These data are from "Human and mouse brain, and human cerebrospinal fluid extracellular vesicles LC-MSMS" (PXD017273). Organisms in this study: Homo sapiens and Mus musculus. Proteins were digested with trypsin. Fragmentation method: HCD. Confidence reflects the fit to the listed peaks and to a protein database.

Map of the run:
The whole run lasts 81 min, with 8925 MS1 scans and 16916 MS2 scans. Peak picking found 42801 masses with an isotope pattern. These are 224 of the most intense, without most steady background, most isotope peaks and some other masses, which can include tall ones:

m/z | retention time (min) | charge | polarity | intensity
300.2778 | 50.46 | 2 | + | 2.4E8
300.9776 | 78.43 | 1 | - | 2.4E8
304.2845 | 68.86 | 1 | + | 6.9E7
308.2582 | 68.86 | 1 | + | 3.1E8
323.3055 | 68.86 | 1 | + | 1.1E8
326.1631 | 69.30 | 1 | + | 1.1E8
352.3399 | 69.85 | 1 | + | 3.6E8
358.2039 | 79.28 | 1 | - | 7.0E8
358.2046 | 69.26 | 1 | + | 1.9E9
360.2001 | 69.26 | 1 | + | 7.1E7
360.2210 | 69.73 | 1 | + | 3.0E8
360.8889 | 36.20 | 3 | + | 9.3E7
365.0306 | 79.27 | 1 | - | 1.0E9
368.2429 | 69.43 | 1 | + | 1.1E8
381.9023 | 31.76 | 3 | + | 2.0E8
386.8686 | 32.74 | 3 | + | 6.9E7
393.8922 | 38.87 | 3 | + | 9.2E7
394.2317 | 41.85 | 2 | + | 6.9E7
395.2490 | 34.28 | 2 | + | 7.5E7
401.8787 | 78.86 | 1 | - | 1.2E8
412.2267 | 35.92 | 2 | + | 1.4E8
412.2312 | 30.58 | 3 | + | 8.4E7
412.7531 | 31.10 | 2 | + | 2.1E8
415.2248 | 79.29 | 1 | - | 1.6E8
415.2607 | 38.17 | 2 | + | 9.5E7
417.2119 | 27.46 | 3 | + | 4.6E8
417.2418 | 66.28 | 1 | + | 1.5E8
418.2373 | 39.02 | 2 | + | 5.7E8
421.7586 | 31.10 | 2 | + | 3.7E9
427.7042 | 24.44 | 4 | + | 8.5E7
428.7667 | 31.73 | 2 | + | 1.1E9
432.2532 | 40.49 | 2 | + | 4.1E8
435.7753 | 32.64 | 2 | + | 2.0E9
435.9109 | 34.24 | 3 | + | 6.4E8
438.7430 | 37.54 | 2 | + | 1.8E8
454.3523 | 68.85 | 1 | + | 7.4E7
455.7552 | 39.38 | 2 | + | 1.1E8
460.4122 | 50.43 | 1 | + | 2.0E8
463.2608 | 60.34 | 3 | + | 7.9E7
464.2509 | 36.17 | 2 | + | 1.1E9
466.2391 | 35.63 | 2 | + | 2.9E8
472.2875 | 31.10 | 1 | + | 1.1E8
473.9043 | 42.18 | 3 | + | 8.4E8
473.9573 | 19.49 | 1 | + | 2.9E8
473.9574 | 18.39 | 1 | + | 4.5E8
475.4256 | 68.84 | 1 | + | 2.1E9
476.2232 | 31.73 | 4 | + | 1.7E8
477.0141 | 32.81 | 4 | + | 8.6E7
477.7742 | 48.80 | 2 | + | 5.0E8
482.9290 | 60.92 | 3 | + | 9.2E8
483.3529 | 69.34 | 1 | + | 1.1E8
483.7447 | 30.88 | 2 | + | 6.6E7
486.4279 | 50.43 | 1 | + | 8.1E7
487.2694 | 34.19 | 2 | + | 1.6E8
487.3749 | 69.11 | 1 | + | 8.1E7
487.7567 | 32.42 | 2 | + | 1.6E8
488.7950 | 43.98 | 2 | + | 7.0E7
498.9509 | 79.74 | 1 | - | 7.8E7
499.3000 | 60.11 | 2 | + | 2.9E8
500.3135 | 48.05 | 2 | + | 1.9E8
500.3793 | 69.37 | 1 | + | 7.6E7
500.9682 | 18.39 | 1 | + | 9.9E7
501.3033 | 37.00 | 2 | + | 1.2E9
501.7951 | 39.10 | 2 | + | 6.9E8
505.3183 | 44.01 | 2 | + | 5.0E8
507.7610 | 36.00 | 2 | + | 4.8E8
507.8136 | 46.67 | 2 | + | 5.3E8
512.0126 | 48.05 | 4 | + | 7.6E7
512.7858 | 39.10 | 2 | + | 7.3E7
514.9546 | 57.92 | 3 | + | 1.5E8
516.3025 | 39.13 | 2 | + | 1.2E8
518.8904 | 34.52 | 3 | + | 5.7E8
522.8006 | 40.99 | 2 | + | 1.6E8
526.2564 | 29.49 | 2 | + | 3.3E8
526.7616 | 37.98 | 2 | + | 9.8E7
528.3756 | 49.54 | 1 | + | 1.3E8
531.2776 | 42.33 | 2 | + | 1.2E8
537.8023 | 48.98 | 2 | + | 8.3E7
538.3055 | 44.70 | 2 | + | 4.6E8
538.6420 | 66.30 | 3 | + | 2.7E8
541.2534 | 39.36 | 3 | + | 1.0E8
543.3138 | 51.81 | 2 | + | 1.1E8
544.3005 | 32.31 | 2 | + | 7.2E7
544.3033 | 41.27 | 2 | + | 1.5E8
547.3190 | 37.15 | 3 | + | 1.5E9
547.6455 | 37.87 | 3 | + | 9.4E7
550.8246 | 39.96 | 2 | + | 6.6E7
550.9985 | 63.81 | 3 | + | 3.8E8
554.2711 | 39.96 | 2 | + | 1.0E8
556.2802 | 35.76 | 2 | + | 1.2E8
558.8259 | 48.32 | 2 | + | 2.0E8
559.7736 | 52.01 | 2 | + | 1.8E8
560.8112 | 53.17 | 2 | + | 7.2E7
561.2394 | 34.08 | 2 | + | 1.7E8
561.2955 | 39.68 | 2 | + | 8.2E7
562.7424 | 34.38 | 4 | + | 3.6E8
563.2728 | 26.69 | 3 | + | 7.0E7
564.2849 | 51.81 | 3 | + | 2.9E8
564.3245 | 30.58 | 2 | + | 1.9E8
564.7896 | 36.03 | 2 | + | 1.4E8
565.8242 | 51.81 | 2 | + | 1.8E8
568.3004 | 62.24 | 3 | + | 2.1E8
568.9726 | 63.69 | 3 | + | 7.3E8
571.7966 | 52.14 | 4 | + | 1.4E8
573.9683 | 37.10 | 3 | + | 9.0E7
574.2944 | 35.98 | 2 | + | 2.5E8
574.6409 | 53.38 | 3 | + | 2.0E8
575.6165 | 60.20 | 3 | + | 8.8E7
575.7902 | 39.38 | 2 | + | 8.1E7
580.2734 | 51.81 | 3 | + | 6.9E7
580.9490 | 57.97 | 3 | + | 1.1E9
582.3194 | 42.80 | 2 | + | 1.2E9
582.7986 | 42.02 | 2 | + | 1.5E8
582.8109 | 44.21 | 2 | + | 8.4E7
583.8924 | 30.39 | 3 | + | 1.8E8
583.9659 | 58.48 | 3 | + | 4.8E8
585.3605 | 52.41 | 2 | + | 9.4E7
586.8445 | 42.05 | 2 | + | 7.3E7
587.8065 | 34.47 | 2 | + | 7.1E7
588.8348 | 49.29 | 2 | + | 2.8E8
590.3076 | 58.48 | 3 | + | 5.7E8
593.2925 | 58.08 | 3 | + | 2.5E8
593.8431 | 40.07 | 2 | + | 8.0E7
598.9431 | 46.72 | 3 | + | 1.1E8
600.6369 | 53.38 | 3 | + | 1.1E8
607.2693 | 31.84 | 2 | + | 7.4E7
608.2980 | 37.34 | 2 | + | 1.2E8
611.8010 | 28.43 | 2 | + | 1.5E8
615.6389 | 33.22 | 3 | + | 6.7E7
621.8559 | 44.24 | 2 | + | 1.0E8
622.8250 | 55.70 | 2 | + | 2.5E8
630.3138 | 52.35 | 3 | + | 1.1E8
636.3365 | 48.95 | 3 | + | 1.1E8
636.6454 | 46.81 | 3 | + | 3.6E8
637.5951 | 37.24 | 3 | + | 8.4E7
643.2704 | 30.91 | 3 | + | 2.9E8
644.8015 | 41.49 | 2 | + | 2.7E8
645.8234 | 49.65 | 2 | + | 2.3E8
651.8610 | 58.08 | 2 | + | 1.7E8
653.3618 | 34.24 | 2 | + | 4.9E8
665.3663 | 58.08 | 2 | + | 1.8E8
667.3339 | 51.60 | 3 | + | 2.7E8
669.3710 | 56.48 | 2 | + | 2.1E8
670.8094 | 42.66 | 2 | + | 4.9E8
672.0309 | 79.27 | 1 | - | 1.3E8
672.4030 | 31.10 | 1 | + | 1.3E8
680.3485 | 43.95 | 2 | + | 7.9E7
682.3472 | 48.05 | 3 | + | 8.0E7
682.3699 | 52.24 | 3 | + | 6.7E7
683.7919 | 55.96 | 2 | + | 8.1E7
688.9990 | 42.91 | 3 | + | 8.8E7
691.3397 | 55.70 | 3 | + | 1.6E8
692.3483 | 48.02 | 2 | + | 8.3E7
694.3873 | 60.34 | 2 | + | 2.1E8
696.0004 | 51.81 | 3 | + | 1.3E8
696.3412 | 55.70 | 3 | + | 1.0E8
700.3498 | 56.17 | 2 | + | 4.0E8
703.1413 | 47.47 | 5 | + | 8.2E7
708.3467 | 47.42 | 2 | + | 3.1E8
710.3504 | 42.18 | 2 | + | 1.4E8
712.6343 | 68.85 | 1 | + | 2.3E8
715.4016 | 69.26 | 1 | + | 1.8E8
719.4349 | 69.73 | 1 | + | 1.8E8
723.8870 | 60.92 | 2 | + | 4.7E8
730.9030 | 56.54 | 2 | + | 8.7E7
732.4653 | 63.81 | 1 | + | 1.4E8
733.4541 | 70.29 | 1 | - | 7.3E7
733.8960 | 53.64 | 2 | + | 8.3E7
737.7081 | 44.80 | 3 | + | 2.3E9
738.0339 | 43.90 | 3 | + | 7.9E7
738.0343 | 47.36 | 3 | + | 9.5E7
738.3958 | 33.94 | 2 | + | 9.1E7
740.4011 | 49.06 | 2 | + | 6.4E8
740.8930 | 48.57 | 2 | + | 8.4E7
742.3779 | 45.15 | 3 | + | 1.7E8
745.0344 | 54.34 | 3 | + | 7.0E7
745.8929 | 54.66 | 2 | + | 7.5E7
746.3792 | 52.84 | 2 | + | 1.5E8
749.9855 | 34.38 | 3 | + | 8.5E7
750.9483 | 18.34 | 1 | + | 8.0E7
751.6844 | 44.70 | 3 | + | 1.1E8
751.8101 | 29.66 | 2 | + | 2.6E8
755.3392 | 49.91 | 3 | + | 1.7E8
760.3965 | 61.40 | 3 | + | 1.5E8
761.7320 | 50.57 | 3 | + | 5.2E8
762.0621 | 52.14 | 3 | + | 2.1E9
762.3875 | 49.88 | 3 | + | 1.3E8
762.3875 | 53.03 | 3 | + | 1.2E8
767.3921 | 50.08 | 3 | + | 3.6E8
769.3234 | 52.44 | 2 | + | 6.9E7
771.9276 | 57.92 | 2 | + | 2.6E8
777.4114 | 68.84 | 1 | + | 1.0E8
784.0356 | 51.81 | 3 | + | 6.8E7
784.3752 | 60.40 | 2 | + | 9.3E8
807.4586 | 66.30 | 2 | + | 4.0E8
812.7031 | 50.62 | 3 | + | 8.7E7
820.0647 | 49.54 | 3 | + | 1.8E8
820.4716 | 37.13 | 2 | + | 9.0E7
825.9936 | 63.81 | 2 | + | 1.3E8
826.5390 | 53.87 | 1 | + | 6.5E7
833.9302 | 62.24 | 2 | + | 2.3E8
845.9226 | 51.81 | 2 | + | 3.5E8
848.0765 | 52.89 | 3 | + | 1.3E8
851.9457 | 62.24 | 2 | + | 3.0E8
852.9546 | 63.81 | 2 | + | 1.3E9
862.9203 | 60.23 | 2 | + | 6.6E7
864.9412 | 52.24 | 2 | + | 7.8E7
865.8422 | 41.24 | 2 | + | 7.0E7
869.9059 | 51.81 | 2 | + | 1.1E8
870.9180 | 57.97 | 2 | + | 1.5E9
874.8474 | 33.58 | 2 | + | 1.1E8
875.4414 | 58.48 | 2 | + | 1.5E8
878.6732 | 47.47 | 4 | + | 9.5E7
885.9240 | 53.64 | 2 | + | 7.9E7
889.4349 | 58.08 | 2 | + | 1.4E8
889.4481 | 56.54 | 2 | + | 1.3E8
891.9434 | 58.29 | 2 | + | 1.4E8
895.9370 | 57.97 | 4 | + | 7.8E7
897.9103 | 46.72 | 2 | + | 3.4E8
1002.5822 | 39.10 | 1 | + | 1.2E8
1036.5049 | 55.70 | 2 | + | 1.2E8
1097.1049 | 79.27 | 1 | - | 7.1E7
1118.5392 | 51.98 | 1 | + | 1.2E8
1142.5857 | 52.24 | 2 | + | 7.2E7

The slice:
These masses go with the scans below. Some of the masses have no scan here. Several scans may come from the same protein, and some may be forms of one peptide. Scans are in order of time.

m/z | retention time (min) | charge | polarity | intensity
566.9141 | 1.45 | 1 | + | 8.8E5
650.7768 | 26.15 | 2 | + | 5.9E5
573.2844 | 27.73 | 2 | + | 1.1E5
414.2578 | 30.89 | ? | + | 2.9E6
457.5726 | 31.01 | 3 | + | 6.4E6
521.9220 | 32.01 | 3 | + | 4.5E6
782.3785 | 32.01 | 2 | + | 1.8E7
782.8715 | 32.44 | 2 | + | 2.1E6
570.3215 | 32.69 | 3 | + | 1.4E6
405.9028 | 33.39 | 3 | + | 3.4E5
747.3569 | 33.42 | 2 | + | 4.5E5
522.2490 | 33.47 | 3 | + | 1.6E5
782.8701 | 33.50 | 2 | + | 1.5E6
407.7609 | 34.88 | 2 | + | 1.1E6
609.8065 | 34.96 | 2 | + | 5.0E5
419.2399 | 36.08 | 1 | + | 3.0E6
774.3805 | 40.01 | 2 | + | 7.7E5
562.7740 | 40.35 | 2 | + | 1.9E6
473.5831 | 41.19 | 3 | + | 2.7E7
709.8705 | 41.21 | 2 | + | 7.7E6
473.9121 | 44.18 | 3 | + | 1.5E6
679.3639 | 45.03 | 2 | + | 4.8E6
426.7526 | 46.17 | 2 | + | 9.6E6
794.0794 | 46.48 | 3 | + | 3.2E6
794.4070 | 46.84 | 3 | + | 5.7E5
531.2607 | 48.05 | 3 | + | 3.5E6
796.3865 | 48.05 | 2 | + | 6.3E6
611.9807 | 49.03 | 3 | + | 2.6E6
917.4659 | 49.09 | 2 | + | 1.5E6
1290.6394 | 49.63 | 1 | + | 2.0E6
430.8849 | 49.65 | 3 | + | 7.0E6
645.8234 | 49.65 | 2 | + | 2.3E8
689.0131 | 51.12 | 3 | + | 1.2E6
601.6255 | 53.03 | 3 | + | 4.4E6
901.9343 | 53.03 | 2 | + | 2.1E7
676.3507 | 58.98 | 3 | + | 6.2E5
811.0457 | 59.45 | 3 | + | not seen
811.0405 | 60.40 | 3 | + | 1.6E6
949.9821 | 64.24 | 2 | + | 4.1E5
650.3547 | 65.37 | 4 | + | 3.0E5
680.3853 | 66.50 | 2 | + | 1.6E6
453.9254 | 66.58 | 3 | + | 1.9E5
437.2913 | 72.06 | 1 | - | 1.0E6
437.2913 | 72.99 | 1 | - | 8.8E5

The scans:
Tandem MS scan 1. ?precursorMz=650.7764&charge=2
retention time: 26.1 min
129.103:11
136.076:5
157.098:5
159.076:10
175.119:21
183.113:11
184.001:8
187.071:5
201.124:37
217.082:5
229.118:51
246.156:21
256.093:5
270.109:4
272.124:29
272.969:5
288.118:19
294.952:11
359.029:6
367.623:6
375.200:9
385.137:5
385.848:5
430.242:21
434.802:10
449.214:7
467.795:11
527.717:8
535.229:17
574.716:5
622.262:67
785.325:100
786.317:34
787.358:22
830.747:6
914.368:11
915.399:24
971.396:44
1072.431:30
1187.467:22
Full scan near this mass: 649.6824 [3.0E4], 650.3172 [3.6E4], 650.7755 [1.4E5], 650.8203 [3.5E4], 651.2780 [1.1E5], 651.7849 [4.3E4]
Top hit: LDTGEYSC[+57.0215]EAR (prob. 99%)
Peaks accounted for: Imm-Y 136.076 | internal-TG 159.076 | y1 175.119 | internal-GE 187.071 | a2 201.124 | internal-DT 217.082 | b2 229.118 | y2 246.156 | internal-TGE-18 270.109 | internal-TGE 288.118 | y3 375.200 | y9-18(2+) 527.717 | y4 535.229 | y5 622.262 | y6 785.325 | y7 914.368 | y8 971.396 | y9 1072.431 | y10 1187.467

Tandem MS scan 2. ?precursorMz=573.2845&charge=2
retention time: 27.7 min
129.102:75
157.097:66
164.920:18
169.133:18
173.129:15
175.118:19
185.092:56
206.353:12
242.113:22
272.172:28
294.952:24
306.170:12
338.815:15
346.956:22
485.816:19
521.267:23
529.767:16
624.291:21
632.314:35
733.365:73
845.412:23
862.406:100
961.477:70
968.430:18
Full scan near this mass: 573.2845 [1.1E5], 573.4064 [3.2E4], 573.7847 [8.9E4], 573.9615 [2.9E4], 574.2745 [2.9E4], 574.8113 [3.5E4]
Top hit: SPVETC[+57.0215]SIPR (prob. 99%)
Peaks accounted for: a2 157.097 | y1 175.118 | b2 185.092 | y2 272.172 | y9(2+) 529.767 | y5 632.314 | y6 733.365 | y7 862.406 | y8 961.477

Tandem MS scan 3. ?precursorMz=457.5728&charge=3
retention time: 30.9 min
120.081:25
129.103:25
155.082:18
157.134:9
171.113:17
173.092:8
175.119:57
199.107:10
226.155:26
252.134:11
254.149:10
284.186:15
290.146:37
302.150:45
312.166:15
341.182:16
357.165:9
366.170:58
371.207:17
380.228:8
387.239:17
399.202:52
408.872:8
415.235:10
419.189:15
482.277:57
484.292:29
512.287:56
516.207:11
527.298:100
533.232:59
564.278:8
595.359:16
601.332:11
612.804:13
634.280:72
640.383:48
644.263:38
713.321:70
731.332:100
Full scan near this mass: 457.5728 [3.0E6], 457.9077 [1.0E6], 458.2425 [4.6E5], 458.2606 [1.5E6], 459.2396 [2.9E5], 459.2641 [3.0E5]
Top hit: KPPGFLPTNEDR (prob. 99%)
Peaks accounted for: Imm-F 120.081 | internal-PG 155.082 | internal-PT-28 171.113 | y1 175.119 | internal-PT 199.107 | b2 226.155 | internal-PPG 252.134 | y2 290.146 | internal-PGF 302.150 | y6-18(2+) 357.165 | y6(2+) 366.170 | b4 380.228 | internal-PPGF 399.202 | internal-PGFL 415.235 | y3 419.189 | internal-PPGFL 512.287 | y4-17 516.207 | b5 527.298 | y4 533.232 | y10-18(2+) 564.278 | y11-18(2+) 612.804 | y5 634.280 | b6 640.383 | y6-18 713.321 | y6 731.332

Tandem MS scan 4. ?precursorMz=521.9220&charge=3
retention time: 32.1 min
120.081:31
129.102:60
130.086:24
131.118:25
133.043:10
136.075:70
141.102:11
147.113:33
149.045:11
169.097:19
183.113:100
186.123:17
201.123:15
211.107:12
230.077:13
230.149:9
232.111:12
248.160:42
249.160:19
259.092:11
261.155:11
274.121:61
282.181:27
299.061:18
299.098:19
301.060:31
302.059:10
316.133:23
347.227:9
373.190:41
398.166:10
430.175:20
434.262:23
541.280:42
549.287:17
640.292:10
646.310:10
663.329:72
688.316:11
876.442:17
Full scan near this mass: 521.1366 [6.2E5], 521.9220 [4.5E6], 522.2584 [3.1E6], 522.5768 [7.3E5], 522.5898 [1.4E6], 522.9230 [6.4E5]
Top hit: LC[+57.0215]VPAM[+15.9949]NVNDSVTK (prob. 99%)
Peaks accounted for: y1-18 129.102 | y1-17 130.086 | Imm-C(cam) 133.043 | internal-PA-28 141.102 | y1 147.113 | internal-PA 169.097 | internal-VT-18 183.113 | internal-VT 201.123 | internal-ND 230.077 | y2-18 230.149 | y2 248.160 | b2 274.121 | internal-PAM[+15.9949] 316.133 | y3 347.227 | b3 373.190 | internal-PAM[+15.9949]N 430.175 | y4 434.262 | b5 541.280 | y5 549.287 | y6-17 646.310 | y6 663.329 | b6 688.316 | y8 876.442

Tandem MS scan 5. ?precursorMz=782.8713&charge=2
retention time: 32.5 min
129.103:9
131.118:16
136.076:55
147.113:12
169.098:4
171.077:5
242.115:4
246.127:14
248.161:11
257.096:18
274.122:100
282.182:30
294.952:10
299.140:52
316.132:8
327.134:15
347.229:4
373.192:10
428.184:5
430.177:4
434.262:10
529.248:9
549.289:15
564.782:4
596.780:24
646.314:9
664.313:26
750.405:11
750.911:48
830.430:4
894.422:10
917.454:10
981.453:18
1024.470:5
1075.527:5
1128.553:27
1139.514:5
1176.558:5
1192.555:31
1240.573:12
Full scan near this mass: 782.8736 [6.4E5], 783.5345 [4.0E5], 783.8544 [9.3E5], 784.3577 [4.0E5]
Against scan 4, this peptide measures about 0.98 Da heavier. The peaks in common include scan 4's b2, b3, y1, y2, y3, y4 and y5. Moved by the same mass: that scan's y6 to 664.313.
Top hit: LC[+57.0215]VPAM[+15.9949]NVN[+0.9840]DSVTK (prob. 98%)
Peaks accounted for: y1-18 129.103 | y1 147.113 | internal-PA 169.098 | a2 246.127 | y2 248.161 | b2 274.122 | internal-PAM[+15.9949] 316.132 | y3 347.229 | b3 373.192 | internal-PAM[+15.9949]N 430.177 | y4 434.262 | internal-PAM[+15.9949]NV 529.248 | y5 549.289 | y11-64(2+) 564.782 | y11(2+) 596.780 | y12(2+) 646.314 | y6 664.313 | y9 1024.470 | y11-64 1128.553 | y11 1192.555

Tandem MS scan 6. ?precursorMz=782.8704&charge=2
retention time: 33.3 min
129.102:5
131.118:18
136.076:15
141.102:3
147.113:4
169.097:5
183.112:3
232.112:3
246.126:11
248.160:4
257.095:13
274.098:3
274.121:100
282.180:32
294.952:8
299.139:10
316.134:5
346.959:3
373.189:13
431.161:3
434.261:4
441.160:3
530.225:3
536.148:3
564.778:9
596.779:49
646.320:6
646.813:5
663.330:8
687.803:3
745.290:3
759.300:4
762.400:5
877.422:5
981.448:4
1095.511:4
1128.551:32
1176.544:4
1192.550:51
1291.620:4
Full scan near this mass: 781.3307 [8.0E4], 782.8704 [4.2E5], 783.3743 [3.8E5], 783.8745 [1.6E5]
The same precursor as scan 5. A modification may sit on another residue here, which would move the fragments between the two sites. Recurring here: that scan's b2, b3, y1, y2, y4, y11 and y11(2+).
Top hit: LC[+57.0215]VPAM[+15.9949]N[+0.9840]VNDSVTK (prob. 99%)
Peaks accounted for: y1-18 129.102 | internal-PA-28 141.102 | y1 147.113 | internal-PA 169.097 | a2 246.126 | y2 248.160 | b2 274.121 | internal-PAM[+15.9949] 316.134 | b3 373.189 | internal-PAM[+15.9949]N[+0.9840] 431.161 | y4 434.261 | internal-PAM[+15.9949]N[+0.9840]V 530.225 | y11-64(2+) 564.778 | y11(2+) 596.779 | y6 663.330 | y7 762.400 | y8 877.422 | y11-64 1128.551 | y11 1192.550 | y12 1291.620

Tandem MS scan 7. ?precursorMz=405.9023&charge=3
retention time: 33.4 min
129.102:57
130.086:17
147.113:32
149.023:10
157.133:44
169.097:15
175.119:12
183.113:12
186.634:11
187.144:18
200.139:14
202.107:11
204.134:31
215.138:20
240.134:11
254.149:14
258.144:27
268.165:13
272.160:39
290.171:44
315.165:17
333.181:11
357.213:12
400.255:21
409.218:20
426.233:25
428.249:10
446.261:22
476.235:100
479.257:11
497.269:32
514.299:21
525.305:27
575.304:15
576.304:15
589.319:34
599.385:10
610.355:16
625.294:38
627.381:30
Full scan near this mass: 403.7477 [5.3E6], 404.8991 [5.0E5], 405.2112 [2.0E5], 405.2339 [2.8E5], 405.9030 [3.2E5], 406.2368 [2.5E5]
Top hit: KATVNLLGEE[+14.0157]K (prob. 85%)
Peaks accounted for: y1-18 129.102 | y1-17 130.086 | y1 147.113 | b2-17 183.113 | b2 200.139 | y2-18 272.160 | y2 290.171 | internal-TVN 315.165 | b4 400.255 | internal-TVNL 428.249 | y4 476.235 | b5-17 497.269 | b5 514.299 | y5 589.319 | a6 599.385 | b6-17 610.355 | b6 627.381

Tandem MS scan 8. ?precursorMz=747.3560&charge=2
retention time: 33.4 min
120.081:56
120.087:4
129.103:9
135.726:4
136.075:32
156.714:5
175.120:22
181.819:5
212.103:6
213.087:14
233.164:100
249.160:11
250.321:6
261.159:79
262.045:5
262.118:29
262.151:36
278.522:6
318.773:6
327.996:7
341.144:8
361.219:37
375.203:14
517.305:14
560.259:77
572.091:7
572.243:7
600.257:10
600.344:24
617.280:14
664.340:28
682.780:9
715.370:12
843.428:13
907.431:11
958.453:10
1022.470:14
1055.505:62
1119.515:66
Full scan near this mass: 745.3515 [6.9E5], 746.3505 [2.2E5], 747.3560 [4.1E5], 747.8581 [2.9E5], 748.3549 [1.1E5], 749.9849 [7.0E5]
Top hit: IFNPDQDM[+15.9949]GVVSR (prob. 99%)
Peaks accounted for: Imm-F 120.081 | y1 175.120 | internal-NP 212.103 | internal-PD 213.087 | a2 233.164 | b2 261.159 | internal-FN 262.118 | y2 262.151 | internal-PDQ 341.144 | y3 361.219 | b3 375.203 | y5 517.305 | y10(2+) 560.259 | y6-64 600.344 | y11(2+) 617.280 | y6 664.340 | y7-64 715.370 | y8-64 843.428 | y8 907.431 | y9-64 958.453 | y9 1022.470 | y10-64 1055.505 | y10 1119.515

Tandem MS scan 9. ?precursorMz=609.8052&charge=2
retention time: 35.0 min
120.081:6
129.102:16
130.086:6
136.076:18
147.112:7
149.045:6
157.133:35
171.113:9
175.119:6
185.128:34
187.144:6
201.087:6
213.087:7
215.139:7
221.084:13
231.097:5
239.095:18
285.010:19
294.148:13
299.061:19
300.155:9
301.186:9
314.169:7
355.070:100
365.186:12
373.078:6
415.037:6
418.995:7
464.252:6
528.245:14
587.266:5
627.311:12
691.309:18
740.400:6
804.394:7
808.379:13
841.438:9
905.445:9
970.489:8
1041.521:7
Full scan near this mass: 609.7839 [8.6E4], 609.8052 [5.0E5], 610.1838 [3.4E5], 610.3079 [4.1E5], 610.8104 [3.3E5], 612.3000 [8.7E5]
Top hit: LAETLYYAM[+15.9949]K (prob. 99%)
Peaks accounted for: y1-18 129.102 | y1-17 130.086 | Imm-Y 136.076 | y1 147.112 | a2 157.133 | b2 185.128 | y2 294.148 | y3-64 301.186 | b3 314.169 | y3 365.186 | y4-64 464.252 | y4 528.245 | y5-64 627.311 | y5 691.309 | y6-64 740.400 | y6 804.394 | y7-64 841.438 | y7 905.445 | y8-64 970.489 | y9-64 1041.521

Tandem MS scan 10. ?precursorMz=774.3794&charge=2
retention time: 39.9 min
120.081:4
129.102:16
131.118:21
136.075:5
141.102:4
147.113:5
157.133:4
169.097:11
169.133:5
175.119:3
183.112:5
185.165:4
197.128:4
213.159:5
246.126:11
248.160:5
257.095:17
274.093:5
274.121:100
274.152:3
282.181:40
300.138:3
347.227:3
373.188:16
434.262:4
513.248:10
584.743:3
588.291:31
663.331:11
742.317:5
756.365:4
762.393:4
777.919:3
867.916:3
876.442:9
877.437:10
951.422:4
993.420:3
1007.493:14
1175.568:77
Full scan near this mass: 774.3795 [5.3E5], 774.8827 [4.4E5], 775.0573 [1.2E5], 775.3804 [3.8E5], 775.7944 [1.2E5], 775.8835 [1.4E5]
Against scan 4, this peptide measures about 16.00 Da lighter. The peaks in common include that scan's b2, b3, y1, y2, y3, y4, y6 and y8.
Top hit: LC[+57.0215]VPAMNVNDSVTK (prob. 99%)
Peaks accounted for: y1-18 129.102 | internal-PA-28 141.102 | y1 147.113 | internal-PA 169.097 | internal-VP-28 169.133 | internal-VP 197.128 | a2 246.126 | y2 248.160 | b2 274.121 | internal-PAM 300.138 | y3 347.227 | b3 373.188 | y4 434.262 | internal-PAMNV 513.248 | y11(2+) 588.291 | y6 663.331 | y7 762.393 | y8 876.442 | y8 13C 877.437 | y9 1007.493 | y11 1175.568

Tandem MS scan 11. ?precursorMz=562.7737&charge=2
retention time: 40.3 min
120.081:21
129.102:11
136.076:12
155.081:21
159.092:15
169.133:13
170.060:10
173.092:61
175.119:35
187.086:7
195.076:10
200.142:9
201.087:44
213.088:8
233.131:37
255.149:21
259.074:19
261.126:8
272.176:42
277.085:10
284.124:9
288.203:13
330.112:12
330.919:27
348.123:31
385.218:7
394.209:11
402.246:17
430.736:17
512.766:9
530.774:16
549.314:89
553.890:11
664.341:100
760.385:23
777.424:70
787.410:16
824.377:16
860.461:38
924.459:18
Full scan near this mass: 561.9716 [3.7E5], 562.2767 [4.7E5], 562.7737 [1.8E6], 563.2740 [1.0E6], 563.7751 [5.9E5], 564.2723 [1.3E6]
Top hit: AEM[+15.9949]IDFNIR (prob. 99%)
Peaks accounted for: Imm-F 120.081 | a2 173.092 | y1 175.119 | b2 201.087 | internal-M[+15.9949]I-28 233.131 | internal-EM[+15.9949]-18 259.074 | internal-M[+15.9949]I 261.126 | internal-EM[+15.9949] 277.085 | b3-64 284.124 | y2 288.203 | b3-18 330.112 | b3 348.123 | y3-17 385.218 | y3 402.246 | prec-64(2+) 530.774 | y4 549.314 | y5 664.341 | y6 777.424 | y7-64 860.461 | y7 924.459

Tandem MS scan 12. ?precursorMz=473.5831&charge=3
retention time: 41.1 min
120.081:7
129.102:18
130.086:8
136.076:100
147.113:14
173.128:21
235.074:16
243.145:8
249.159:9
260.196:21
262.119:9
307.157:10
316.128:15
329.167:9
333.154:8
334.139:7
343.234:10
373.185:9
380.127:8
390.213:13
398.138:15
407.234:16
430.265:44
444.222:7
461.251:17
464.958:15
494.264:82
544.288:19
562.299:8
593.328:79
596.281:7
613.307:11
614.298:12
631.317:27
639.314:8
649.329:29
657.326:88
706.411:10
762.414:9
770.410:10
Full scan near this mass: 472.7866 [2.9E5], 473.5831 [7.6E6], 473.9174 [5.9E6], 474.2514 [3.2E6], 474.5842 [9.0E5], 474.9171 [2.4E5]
Top hit: KNFATSLYSM[+15.9949]IK (prob. 99%)
Peaks accounted for: Imm-F 120.081 | y1-18 129.102 | y1-17 130.086 | Imm-Y 136.076 | y1 147.113 | internal-SM[+15.9949] 235.074 | b2 243.145 | y2 260.196 | internal-NF 262.119 | y5(2+) 329.167 | internal-NFA 333.154 | y3-64 343.234 | b3-17 373.185 | internal-YSM[+15.9949]-18 380.127 | b3 390.213 | internal-YSM[+15.9949] 398.138 | y3 407.234 | y4-64 430.265 | b4-17 444.222 | b4 461.251 | y4 494.264 | b5-18 544.288 | b5 562.299 | y5-64 593.328 | b6-18 631.317 | y5-18 639.314 | b6 649.329 | y5 657.326 | y6-64 706.411 | b7 762.414 | y6 770.410

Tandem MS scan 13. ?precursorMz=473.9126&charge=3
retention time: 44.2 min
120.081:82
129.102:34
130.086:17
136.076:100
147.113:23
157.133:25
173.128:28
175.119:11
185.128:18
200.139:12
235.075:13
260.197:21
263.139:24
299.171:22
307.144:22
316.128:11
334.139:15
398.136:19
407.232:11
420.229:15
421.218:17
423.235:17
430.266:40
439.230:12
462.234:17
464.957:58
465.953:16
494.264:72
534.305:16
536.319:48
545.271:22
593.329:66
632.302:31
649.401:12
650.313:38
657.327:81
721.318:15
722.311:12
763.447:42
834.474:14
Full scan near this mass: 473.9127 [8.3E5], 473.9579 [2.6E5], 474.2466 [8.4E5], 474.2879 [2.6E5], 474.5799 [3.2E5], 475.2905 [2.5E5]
Compared with scan 12, the neutral mass is about 0.99 Da heavier. Recurring here: scan 12's y1, y2, y3, y4 and y5. Shifted by that mass: scan 12's b4 to 462.234, b6 to 650.313.
Top hit: KN[+0.9840]FATSLYSM[+15.9949]IK (prob. 95%)
Peaks accounted for: Imm-F 120.081 | y1-18 129.102 | y1-17 130.086 | Imm-Y 136.076 | y1 147.113 | internal-SM[+15.9949] 235.075 | y2 260.197 | internal-N[+0.9840]FA 334.139 | internal-YSM[+15.9949] 398.136 | y3 407.232 | y4-64 430.266 | b4 462.234 | y4 494.264 | b5-18 545.271 | y5-64 593.329 | b6-18 632.302 | b6 650.313 | y5 657.327

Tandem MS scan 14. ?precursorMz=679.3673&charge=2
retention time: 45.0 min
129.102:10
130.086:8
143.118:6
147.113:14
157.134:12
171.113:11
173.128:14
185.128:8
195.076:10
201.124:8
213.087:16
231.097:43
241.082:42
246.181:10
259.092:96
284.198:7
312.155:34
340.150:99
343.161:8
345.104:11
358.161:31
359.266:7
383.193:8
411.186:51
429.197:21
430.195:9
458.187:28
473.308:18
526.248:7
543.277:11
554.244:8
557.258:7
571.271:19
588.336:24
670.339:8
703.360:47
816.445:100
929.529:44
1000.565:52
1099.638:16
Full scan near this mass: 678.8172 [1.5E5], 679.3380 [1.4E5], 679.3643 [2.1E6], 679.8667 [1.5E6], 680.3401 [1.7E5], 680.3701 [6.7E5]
Top hit: EEVAILDDNLVK (prob. 99%)
Peaks accounted for: y1-18 129.102 | y1-17 130.086 | internal-VA-28 143.118 | y1 147.113 | internal-AI-28 157.134 | internal-VA 171.113 | internal-AI 185.128 | a2 231.097 | b2-18 241.082 | y2 246.181 | b2 259.092 | internal-VAI 284.198 | b3-18 340.150 | internal-DNL 343.161 | internal-DDN 345.104 | b3 358.161 | y3 359.266 | b4-18 411.186 | b4 429.197 | internal-LDDN 458.187 | y4 473.308 | y5 588.336 | y6 703.360 | y7 816.445 | y8 929.529 | y9 1000.565 | y10 1099.638

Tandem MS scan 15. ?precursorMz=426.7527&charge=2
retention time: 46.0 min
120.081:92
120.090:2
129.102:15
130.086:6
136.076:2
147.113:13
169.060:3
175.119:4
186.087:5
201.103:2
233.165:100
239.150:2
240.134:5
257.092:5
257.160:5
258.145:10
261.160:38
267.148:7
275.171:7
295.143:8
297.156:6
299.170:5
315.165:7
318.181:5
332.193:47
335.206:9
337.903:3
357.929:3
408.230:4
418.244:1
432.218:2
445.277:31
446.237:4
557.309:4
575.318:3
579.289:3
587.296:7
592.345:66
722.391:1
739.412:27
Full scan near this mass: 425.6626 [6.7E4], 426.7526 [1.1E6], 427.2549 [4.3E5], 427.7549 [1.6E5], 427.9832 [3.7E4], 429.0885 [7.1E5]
Top hit: LFFLGQK (prob. 99%)
Peaks accounted for: Imm-F 120.081 | y1-18 129.102 | y1-17 130.086 | y1 147.113 | internal-GQ 186.087 | a2 233.165 | y2-18 257.160 | y2-17 258.145 | b2 261.160 | internal-FF-28 267.148 | y2 275.171 | internal-FF 295.143 | internal-LGQ 299.170 | y3-17 315.165 | internal-FLG 318.181 | y3 332.193 | b3 408.230 | y4 445.277 | internal-FLGQ 446.237 | y5-17 575.318 | y5 592.345 | y6-17 722.391 | y6 739.412

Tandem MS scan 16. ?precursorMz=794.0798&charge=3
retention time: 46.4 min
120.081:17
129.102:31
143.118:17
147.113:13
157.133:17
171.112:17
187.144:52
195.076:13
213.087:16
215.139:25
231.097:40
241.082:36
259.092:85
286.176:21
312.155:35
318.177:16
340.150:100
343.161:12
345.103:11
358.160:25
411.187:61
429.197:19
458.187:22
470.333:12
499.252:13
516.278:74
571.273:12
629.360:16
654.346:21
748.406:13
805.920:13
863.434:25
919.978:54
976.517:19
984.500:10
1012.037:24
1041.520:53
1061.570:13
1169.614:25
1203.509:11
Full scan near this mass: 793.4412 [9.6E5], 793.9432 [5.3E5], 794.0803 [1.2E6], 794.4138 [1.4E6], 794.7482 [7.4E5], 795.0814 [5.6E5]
Relative to scan 14, this peptide measures about 1022.50 Da heavier. Recurring here: that scan's b2, b3, b4 and y1.
Top hit: EEVAILDDNLVKGPEELPTGNK (prob. 99%)
Peaks accounted for: y1-18 129.102 | internal-VA-28 143.118 | y1 147.113 | internal-VA 171.112 | a2 231.097 | b2-18 241.082 | b2 259.092 | y3 318.177 | b3-18 340.150 | internal-DNL 343.161 | internal-DDN 345.103 | b3 358.160 | b4-18 411.187 | b4 429.197 | internal-LDDN 458.187 | y5-17 499.252 | y5 516.278 | y6 629.360 | y14(2+) 748.406 | y15(2+) 805.920 | y16(2+) 863.434 | y17(2+) 919.978 | y18(2+) 976.517 | y9 984.500 | y19(2+) 1012.037 | y10 1041.520 | y20(2+) 1061.570 | y11 1169.614

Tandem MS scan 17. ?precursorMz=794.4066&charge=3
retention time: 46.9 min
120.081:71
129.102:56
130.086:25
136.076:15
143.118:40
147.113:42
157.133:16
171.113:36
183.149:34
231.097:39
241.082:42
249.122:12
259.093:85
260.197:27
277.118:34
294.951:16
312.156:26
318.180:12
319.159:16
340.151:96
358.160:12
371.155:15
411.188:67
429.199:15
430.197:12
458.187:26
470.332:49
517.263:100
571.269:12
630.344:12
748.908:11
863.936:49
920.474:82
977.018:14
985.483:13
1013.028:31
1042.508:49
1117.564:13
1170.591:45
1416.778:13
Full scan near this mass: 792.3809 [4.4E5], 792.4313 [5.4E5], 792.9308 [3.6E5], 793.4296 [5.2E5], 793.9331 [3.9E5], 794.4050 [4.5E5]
Against scan 16, the neutral mass is about 0.98 Da heavier. Recurring here: scan 16's b2, b3, b4 and y1. Moved by the same mass: that scan's y3 to 319.159, y5 to 517.263, y6 to 630.344, y9 to 985.483, y10 to 1042.508.
Top hit: EEVAILDDNLVKGPEELPTGN[+0.9840]K (prob. 98%)
Peaks accounted for: y1-18 129.102 | y1-17 130.086 | internal-VA-28 143.118 | y1 147.113 | internal-VA 171.113 | a2 231.097 | b2-18 241.082 | b2 259.093 | y3 319.159 | b3-18 340.151 | b3 358.160 | internal-PTGN[+0.9840] 371.155 | b4-18 411.188 | b4 429.199 | internal-LDDN 458.187 | y5 517.263 | y6 630.344 | y14(2+) 748.908 | y16(2+) 863.936 | y17(2+) 920.474 | y18(2+) 977.018 | y9 985.483 | y10 1042.508 | y21-18(2+) 1117.564 | y11 1170.591

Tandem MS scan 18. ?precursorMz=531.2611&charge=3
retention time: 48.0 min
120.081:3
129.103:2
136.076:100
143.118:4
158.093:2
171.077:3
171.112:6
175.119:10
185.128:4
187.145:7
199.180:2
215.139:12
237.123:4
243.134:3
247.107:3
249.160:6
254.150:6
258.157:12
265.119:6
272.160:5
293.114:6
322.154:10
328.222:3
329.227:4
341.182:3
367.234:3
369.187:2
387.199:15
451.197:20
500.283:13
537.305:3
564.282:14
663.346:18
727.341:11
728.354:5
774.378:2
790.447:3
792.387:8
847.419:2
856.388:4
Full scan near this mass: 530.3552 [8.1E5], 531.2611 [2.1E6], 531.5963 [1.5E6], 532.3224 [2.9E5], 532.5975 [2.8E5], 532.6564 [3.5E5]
Top hit: LGLTSTYEYLEM[+15.9949]R (prob. 95%)
Peaks accounted for: Imm-Y 136.076 | a2 143.118 | y1-17 158.093 | b2 171.112 | y1 175.119 | internal-LT-28 187.145 | internal-LT 215.139 | internal-TY-28 237.123 | internal-LE 243.134 | internal-TY-18 247.107 | internal-GLT-18 254.150 | y2-64 258.157 | internal-TY 265.119 | internal-GLT 272.160 | internal-YE 293.114 | y2 322.154 | b4-18 367.234 | y3-64 387.199 | y3 451.197 | y4-64 500.283 | y4 564.282 | y5-64 663.346 | y5 727.341 | y6-64 792.387 | b8-18 847.419 | y6 856.388

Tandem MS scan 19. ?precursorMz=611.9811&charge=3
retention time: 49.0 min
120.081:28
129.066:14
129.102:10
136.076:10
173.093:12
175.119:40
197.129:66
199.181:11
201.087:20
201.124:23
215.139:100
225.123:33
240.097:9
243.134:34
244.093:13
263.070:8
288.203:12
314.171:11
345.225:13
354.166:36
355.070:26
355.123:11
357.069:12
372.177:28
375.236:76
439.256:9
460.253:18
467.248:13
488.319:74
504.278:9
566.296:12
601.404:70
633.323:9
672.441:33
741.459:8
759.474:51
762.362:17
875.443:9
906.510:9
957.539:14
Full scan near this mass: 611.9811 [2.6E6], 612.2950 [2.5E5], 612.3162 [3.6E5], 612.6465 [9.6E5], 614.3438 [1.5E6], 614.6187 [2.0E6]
Top hit: EIEIAEQDM[+15.9949]SALISLR (prob. 99%)
Peaks accounted for: internal-AE-28 173.093 | y1 175.119 | internal-AE 201.087 | internal-IS 201.124 | a2 215.139 | b2-18 225.123 | b2 243.134 | internal-QD 244.093 | internal-DM[+15.9949] 263.070 | y2 288.203 | internal-EIA 314.171 | b3-18 354.166 | b3 372.177 | y3 375.236 | b4-18 467.248 | y4 488.319 | y10-18(2+) 566.296 | y5 601.404 | y6 672.441 | y7-18 741.459 | y7 759.474 | y8 906.510 | y9-64 957.539

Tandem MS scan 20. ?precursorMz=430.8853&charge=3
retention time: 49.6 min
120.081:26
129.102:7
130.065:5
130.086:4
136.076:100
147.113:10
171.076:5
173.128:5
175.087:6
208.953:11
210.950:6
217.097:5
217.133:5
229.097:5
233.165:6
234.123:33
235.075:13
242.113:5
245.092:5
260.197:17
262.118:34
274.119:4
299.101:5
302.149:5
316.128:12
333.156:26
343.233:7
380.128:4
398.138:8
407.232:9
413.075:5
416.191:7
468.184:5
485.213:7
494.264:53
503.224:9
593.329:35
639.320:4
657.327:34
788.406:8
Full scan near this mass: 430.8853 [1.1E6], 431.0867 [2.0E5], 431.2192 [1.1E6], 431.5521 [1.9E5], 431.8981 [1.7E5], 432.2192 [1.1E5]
Against scan 12, the neutral mass is about 128.09 Da lighter. The peaks in common include scan 12's y1, y2, y3, y4 and y5. Shifted by that mass: that scan's b3 to 262.118 (b2 here), b4 to 333.156 (b3 here).
Top hit: NFATSLYSM[+15.9949]IK (prob. 99%)
Peaks accounted for: Imm-F 120.081 | y1-18 129.102 | y1-17 130.086 | Imm-Y 136.076 | y1 147.113 | a2 234.123 | internal-SM[+15.9949] 235.075 | b2-17 245.092 | y2 260.197 | b2 262.118 | b3-17 316.128 | b3 333.156 | y3-64 343.233 | internal-YSM[+15.9949]-18 380.128 | internal-YSM[+15.9949] 398.138 | y3 407.232 | b4-18 416.191 | y4 494.264 | b5-18 503.224 | y5-64 593.329 | y5-18 639.320 | y5 657.327

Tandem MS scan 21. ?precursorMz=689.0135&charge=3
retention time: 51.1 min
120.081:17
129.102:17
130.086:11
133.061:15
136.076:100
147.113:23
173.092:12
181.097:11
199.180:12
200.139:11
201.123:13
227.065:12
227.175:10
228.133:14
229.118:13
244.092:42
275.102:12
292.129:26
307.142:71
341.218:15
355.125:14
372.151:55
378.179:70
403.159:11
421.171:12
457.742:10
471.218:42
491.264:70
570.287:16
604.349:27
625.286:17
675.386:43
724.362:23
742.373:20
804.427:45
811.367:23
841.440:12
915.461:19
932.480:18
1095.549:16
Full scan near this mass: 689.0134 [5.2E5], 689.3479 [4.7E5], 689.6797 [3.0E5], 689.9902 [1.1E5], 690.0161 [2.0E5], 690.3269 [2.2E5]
Top hit: DQQVVTAVEYQEAILAC[+57.0215]K (prob. 99%)
Peaks accounted for: y1-18 129.102 | y1-17 130.086 | Imm-Y 136.076 | y1 147.113 | internal-TA 173.092 | internal-IL-28 199.180 | internal-QV-28 200.139 | internal-VT 201.123 | b2-17 227.065 | internal-IL 227.175 | internal-QV 228.133 | internal-VE 229.118 | b2 244.092 | internal-YQ 292.129 | y2 307.142 | b3-17 355.125 | b3 372.151 | y3 378.179 | internal-EYQ-18 403.159 | internal-EYQ 421.171 | y8-18(2+) 457.742 | b4 471.218 | y4 491.264 | b5 570.287 | y5 604.349 | y6 675.386 | b7-18 724.362 | b7 742.373 | y7 804.427 | b8 841.440 | y8-17 915.461 | y8 932.480 | y9 1095.549

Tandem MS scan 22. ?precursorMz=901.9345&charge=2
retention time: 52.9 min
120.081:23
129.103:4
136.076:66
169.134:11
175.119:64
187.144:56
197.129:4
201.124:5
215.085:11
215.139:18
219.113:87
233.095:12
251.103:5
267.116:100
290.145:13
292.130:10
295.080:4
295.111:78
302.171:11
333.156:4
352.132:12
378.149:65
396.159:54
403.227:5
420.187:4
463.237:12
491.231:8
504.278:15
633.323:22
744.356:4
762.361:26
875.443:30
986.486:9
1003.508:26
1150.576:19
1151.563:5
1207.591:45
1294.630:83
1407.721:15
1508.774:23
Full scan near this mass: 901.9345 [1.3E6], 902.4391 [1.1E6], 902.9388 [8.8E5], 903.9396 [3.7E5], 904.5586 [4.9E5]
Top hit: YMTISGFQIEETIDR (prob. 99%)
Peaks accounted for: Imm-F 120.081 | Imm-Y 136.076 | y1 175.119 | internal-TI-28 187.144 | internal-TI-18 197.129 | internal-IS 201.124 | internal-MT-18 215.085 | internal-TI 215.139 | internal-MT 233.095 | a2 267.116 | y2 290.145 | internal-SGF 292.130 | b2 295.111 | internal-TIS 302.171 | internal-GFQ 333.156 | b3-18 378.149 | b3 396.159 | y3 403.227 | internal-SGFQ 420.187 | b4-18 491.231 | y4 504.278 | y5 633.323 | y6-18 744.356 | y6 762.361 | y7 875.443 | y8-17 986.486 | y8 1003.508 | y9 1150.576 | y10 1207.591 | y11 1294.630 | y12 1407.721 | y13 1508.774

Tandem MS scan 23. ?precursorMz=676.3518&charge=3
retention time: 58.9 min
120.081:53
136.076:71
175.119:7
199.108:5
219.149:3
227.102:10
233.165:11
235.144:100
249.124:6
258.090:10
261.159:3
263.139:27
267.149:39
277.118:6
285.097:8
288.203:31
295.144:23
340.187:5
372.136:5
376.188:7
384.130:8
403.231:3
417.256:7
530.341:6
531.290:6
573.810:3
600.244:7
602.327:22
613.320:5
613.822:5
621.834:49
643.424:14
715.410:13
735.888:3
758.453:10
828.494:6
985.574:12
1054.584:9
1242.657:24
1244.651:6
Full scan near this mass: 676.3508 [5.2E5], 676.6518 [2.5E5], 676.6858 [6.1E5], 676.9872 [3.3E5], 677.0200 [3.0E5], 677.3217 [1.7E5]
Top hit: YVFFLDPC[+57.0215]NLDLINRK (prob. 99%)
Peaks accounted for: Imm-F 120.081 | Imm-Y 136.076 | internal-FL-28 233.165 | a2 235.144 | internal-PC[+57.0215] 258.090 | internal-FL 261.159 | b2 263.139 | internal-FF-28 267.149 | internal-FF 295.144 | internal-PC[+57.0215]N 372.136 | internal-FLD 376.188 | y3 417.256 | y4 530.341 | internal-PC[+57.0215]NLD 600.244 | y10-17(2+) 613.320 | y10-17(2+) 13C 613.822 | y10(2+) 621.834 | y5 643.424 | y12(2+) 735.888 | y6 758.453 | y8 985.574 | y10 1242.657

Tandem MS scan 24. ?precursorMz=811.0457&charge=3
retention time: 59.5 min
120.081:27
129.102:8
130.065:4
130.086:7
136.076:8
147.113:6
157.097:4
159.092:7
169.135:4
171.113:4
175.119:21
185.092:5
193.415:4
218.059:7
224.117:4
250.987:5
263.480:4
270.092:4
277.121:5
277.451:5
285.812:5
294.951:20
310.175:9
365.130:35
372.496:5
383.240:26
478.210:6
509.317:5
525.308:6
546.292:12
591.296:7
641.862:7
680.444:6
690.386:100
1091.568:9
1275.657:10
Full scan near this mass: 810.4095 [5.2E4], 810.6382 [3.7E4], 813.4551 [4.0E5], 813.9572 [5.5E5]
Top hit: C[+57.0215]GFLLWC[+57.0215]M[+15.9949]APSPSNGAELLYK with an M+1 precursor (prob. 90%)
Peaks accounted for: Imm-F 120.081 | y1-18 129.102 | y1-17 130.086 | Imm-Y 136.076 | y1 147.113 | Imm-W 159.092 | b2 218.059 | y2 310.175 | b3 365.130 | b4 478.210 | y10(2+) 546.292 | b5 591.296 | y10 1091.568 | y12 1275.657

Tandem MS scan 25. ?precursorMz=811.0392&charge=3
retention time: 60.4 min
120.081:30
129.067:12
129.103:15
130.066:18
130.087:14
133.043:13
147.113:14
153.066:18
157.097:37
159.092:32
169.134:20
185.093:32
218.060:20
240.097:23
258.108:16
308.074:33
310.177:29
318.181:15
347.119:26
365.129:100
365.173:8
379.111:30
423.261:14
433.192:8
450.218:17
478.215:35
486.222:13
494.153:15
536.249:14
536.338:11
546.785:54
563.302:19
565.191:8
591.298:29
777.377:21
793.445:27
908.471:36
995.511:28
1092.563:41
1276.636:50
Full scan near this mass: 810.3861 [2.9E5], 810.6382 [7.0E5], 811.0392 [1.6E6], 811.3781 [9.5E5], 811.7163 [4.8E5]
Top hit: C[+57.0215]GFLLWC[+57.0215]M[+15.9949]APSPSN[+0.9840]GAELLYK (prob. 99%)
Peaks accounted for: Imm-F 120.081 | internal-GA 129.067 | y1-18 129.103 | y1-17 130.087 | a1 133.043 | y1 147.113 | internal-PS-28 157.097 | Imm-W 159.092 | internal-PS 185.093 | b2 218.060 | internal-GAE-18 240.097 | internal-GAE 258.108 | internal-C[+57.0215]M[+15.9949] 308.074 | y2 310.177 | internal-GFL 318.181 | b3-18 347.119 | b3 365.129 | internal-C[+57.0215]M[+15.9949]A 379.111 | y3 423.261 | a4 450.218 | b4 478.215 | internal-WC[+57.0215]M[+15.9949] 494.153 | y4 536.338 | y10(2+) 546.785 | a5 563.302 | internal-WC[+57.0215]M[+15.9949]A 565.191 | b5 591.298 | b6 777.377 | y7 793.445 | y8 908.471 | y9 995.511 | y10 1092.563 | y12 1276.636

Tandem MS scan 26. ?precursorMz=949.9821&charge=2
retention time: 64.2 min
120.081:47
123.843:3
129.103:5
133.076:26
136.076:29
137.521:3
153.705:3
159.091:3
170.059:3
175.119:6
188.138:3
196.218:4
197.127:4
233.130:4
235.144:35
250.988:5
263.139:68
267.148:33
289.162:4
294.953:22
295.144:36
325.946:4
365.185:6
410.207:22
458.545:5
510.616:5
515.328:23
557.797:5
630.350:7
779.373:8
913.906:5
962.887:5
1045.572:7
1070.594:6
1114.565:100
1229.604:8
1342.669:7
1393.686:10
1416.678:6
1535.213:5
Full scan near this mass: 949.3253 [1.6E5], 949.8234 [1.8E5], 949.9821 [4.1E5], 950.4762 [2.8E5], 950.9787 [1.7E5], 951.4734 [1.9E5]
Against scan 23, the neutral mass is about 128.08 Da lighter. The peaks in common include that scan's b2. Moved by the same mass, divided by the ion's charge: scan 23's y5 to 515.328 (y4 here), y10 to 1114.565 (y9 here), y10(2+) to 557.797 (y9(2+) here).
Top hit: YVFFLDPC[+57.0215]NLDLINR (prob. 90%)
Peaks accounted for: Imm-F 120.081 | Imm-Y 136.076 | y1 175.119 | a2 235.144 | b2 263.139 | internal-FF-28 267.148 | y2 289.162 | internal-FF 295.144 | b3 410.207 | y4 515.328 | y9(2+) 557.797 | y5 630.350 | y9 1114.565 | y10 1229.604 | y11 1342.669

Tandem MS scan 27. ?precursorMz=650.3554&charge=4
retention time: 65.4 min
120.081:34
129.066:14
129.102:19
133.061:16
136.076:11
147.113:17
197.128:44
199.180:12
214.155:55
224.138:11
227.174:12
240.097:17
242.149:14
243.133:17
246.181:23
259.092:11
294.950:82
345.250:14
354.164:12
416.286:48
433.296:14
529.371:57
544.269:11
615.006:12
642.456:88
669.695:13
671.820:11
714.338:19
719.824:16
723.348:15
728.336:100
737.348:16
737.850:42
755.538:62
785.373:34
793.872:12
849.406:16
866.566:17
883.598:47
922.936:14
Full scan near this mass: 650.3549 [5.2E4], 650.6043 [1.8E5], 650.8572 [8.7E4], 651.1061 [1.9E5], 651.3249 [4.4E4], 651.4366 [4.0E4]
Top hit: QIEETIDRETSGNLEQLLLAVVK (prob. 99%)
Peaks accounted for: y1-18 129.102 | y1 147.113 | internal-LL-28 199.180 | a2 214.155 | b2-18 224.138 | internal-LL 227.174 | b2 242.149 | internal-IE 243.133 | y2 246.181 | internal-EE 259.092 | y3 345.250 | b3-17 354.164 | y4 416.286 | y5 529.371 | y6 642.456 | b13-18(2+) 728.336 | b13(2+) 737.348 | y7 755.538 | b14-17(2+) 785.373 | b15-18(2+) 849.406 | y8-17 866.566 | y8 883.598

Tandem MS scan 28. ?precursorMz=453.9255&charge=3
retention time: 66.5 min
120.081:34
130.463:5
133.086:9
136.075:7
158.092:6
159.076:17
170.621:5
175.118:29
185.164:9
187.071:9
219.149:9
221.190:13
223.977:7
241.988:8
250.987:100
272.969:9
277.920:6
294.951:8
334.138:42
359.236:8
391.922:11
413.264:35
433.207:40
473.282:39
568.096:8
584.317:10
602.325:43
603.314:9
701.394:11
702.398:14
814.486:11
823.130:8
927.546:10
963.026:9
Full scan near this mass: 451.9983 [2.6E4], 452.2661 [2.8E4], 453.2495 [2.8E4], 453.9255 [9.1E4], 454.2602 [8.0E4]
Top hit: DAFVILVENALR (prob. 99%)
Peaks accounted for: Imm-F 120.081 | y1-17 158.092 | a2 159.076 | y1 175.118 | b2 187.071 | b3 334.138 | y3 359.236 | b4 433.207 | y4 473.282 | y5-18 584.317 | y5 602.325 | y6 701.394

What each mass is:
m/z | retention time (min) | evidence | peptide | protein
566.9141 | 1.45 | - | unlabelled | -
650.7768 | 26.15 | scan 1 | LDTGEYSC[+57.0215]EAR | JAM2
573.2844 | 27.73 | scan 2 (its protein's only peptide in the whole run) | SPVETC[+57.0215]SIPR | GAB1 (rests on one peptide)
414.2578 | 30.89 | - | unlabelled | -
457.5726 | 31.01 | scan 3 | KPPGFLPTNEDR | SLC5A5
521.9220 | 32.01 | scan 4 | LC[+57.0215]VPAM[+15.9949]NVNDSVTK | AHCYL1 (or a close relative)
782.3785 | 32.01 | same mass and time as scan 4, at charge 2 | LC[+57.0215]VPAM[+15.9949]NVNDSVTK | AHCYL1 (or a close relative)
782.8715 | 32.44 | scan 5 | LC[+57.0215]VPAM[+15.9949]NVN[+0.9840]DSVTK | AHCYL1 (or a close relative)
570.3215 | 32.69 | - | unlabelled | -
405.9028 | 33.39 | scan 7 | KATVNLLGEE[+14.0157]K | REEP5
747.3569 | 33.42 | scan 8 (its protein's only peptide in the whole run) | IFNPDQDM[+15.9949]GVVSR | ADCYAP1R1 (rests on one peptide)
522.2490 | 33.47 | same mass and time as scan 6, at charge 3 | LC[+57.0215]VPAM[+15.9949]N[+0.9840]VNDSVTK | AHCYL1 (or a close relative)
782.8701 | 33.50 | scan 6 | LC[+57.0215]VPAM[+15.9949]N[+0.9840]VNDSVTK | AHCYL1 (or a close relative)
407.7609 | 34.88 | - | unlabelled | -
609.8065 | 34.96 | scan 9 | LAETLYYAM[+15.9949]K | ANXA5
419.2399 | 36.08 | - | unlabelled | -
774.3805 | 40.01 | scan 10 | LC[+57.0215]VPAMNVNDSVTK | AHCYL1 (or a close relative)
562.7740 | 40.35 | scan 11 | AEM[+15.9949]IDFNIR | JAM2
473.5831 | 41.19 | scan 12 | KNFATSLYSM[+15.9949]IK | ANXA5
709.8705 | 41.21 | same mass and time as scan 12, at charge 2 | KNFATSLYSM[+15.9949]IK | ANXA5
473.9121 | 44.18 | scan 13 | KN[+0.9840]FATSLYSM[+15.9949]IK | ANXA5
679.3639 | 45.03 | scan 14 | EEVAILDDNLVK | SLC5A5
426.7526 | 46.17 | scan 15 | LFFLGQK | SLC5A5
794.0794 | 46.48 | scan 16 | EEVAILDDNLVKGPEELPTGNK | SLC5A5
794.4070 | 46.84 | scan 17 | EEVAILDDNLVKGPEELPTGN[+0.9840]K | SLC5A5
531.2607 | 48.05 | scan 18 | LGLTSTYEYLEM[+15.9949]R | SLC5A5
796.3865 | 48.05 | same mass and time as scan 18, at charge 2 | LGLTSTYEYLEM[+15.9949]R | SLC5A5
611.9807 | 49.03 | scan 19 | EIEIAEQDM[+15.9949]SALISLR | AHCYL1
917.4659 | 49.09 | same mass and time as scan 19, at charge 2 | EIEIAEQDM[+15.9949]SALISLR | AHCYL1
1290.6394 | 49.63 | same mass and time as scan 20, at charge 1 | NFATSLYSM[+15.9949]IK | ANXA5
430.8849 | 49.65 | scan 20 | NFATSLYSM[+15.9949]IK | ANXA5
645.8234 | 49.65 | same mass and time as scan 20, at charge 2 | NFATSLYSM[+15.9949]IK | ANXA5
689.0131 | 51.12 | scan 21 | DQQVVTAVEYQEAILAC[+57.0215]K | JAM2
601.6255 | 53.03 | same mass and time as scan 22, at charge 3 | YMTISGFQIEETIDR | ANXA5
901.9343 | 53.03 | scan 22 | YMTISGFQIEETIDR | ANXA5
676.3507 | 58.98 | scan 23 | YVFFLDPC[+57.0215]NLDLINRK | SLC44A1
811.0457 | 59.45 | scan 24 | C[+57.0215]GFLLWC[+57.0215]M[+15.9949]APSPSNGAELLYK with an M+1 precursor | REEP5
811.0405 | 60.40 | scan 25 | C[+57.0215]GFLLWC[+57.0215]M[+15.9949]APSPSN[+0.9840]GAELLYK | REEP5
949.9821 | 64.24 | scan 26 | YVFFLDPC[+57.0215]NLDLINR | SLC44A1
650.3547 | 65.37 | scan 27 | QIEETIDRETSGNLEQLLLAVVK | ANXA5
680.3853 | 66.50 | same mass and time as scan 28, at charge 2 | DAFVILVENALR | SLC44A1
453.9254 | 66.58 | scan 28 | DAFVILVENALR | SLC44A1
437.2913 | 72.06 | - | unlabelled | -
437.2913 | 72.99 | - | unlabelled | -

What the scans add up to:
- Scans 1, 11 and 21: 3 peptides of Junctional adhesion molecule B (JAM2, P57087). These scans cover residues 34-51, 87-95 and 207-217 of its 298 residues.
- Scans 3, 14, 15, 16, 17 and 18: 5 peptides of Sodium/iodide cotransporter (SLC5A5, Q92911). These scans cover residues 112-124 and 578-618 of its 643 residues.
- Scans 4, 5, 6, 10 and 19: 2 peptides of S-adenosylhomocysteine hydrolase-like protein 1 (AHCYL1, O43865). These scans cover residues 119-134 and 271-284 of its 530 residues. 1 of the peptides could also come from a close relative.
- Scans 7, 24 and 25: 2 peptides of Receptor expression-enhancing protein 5 (REEP5, Q00765). These scans cover residues 118-138 and 176-186 of its 189 residues.
- Scans 9, 12, 13, 20, 22 and 27: 5 peptides of Annexin A5 (ANXA5, P08758). These scans cover residues 213-242, 251-260 and 290-301 of its 320 residues.
- Scans 23, 26 and 28: 3 peptides of Choline transporter-like protein 1 (SLC44A1, Q8WWI5). These scans cover residues 91-106 and 517-528 of its 657 residues.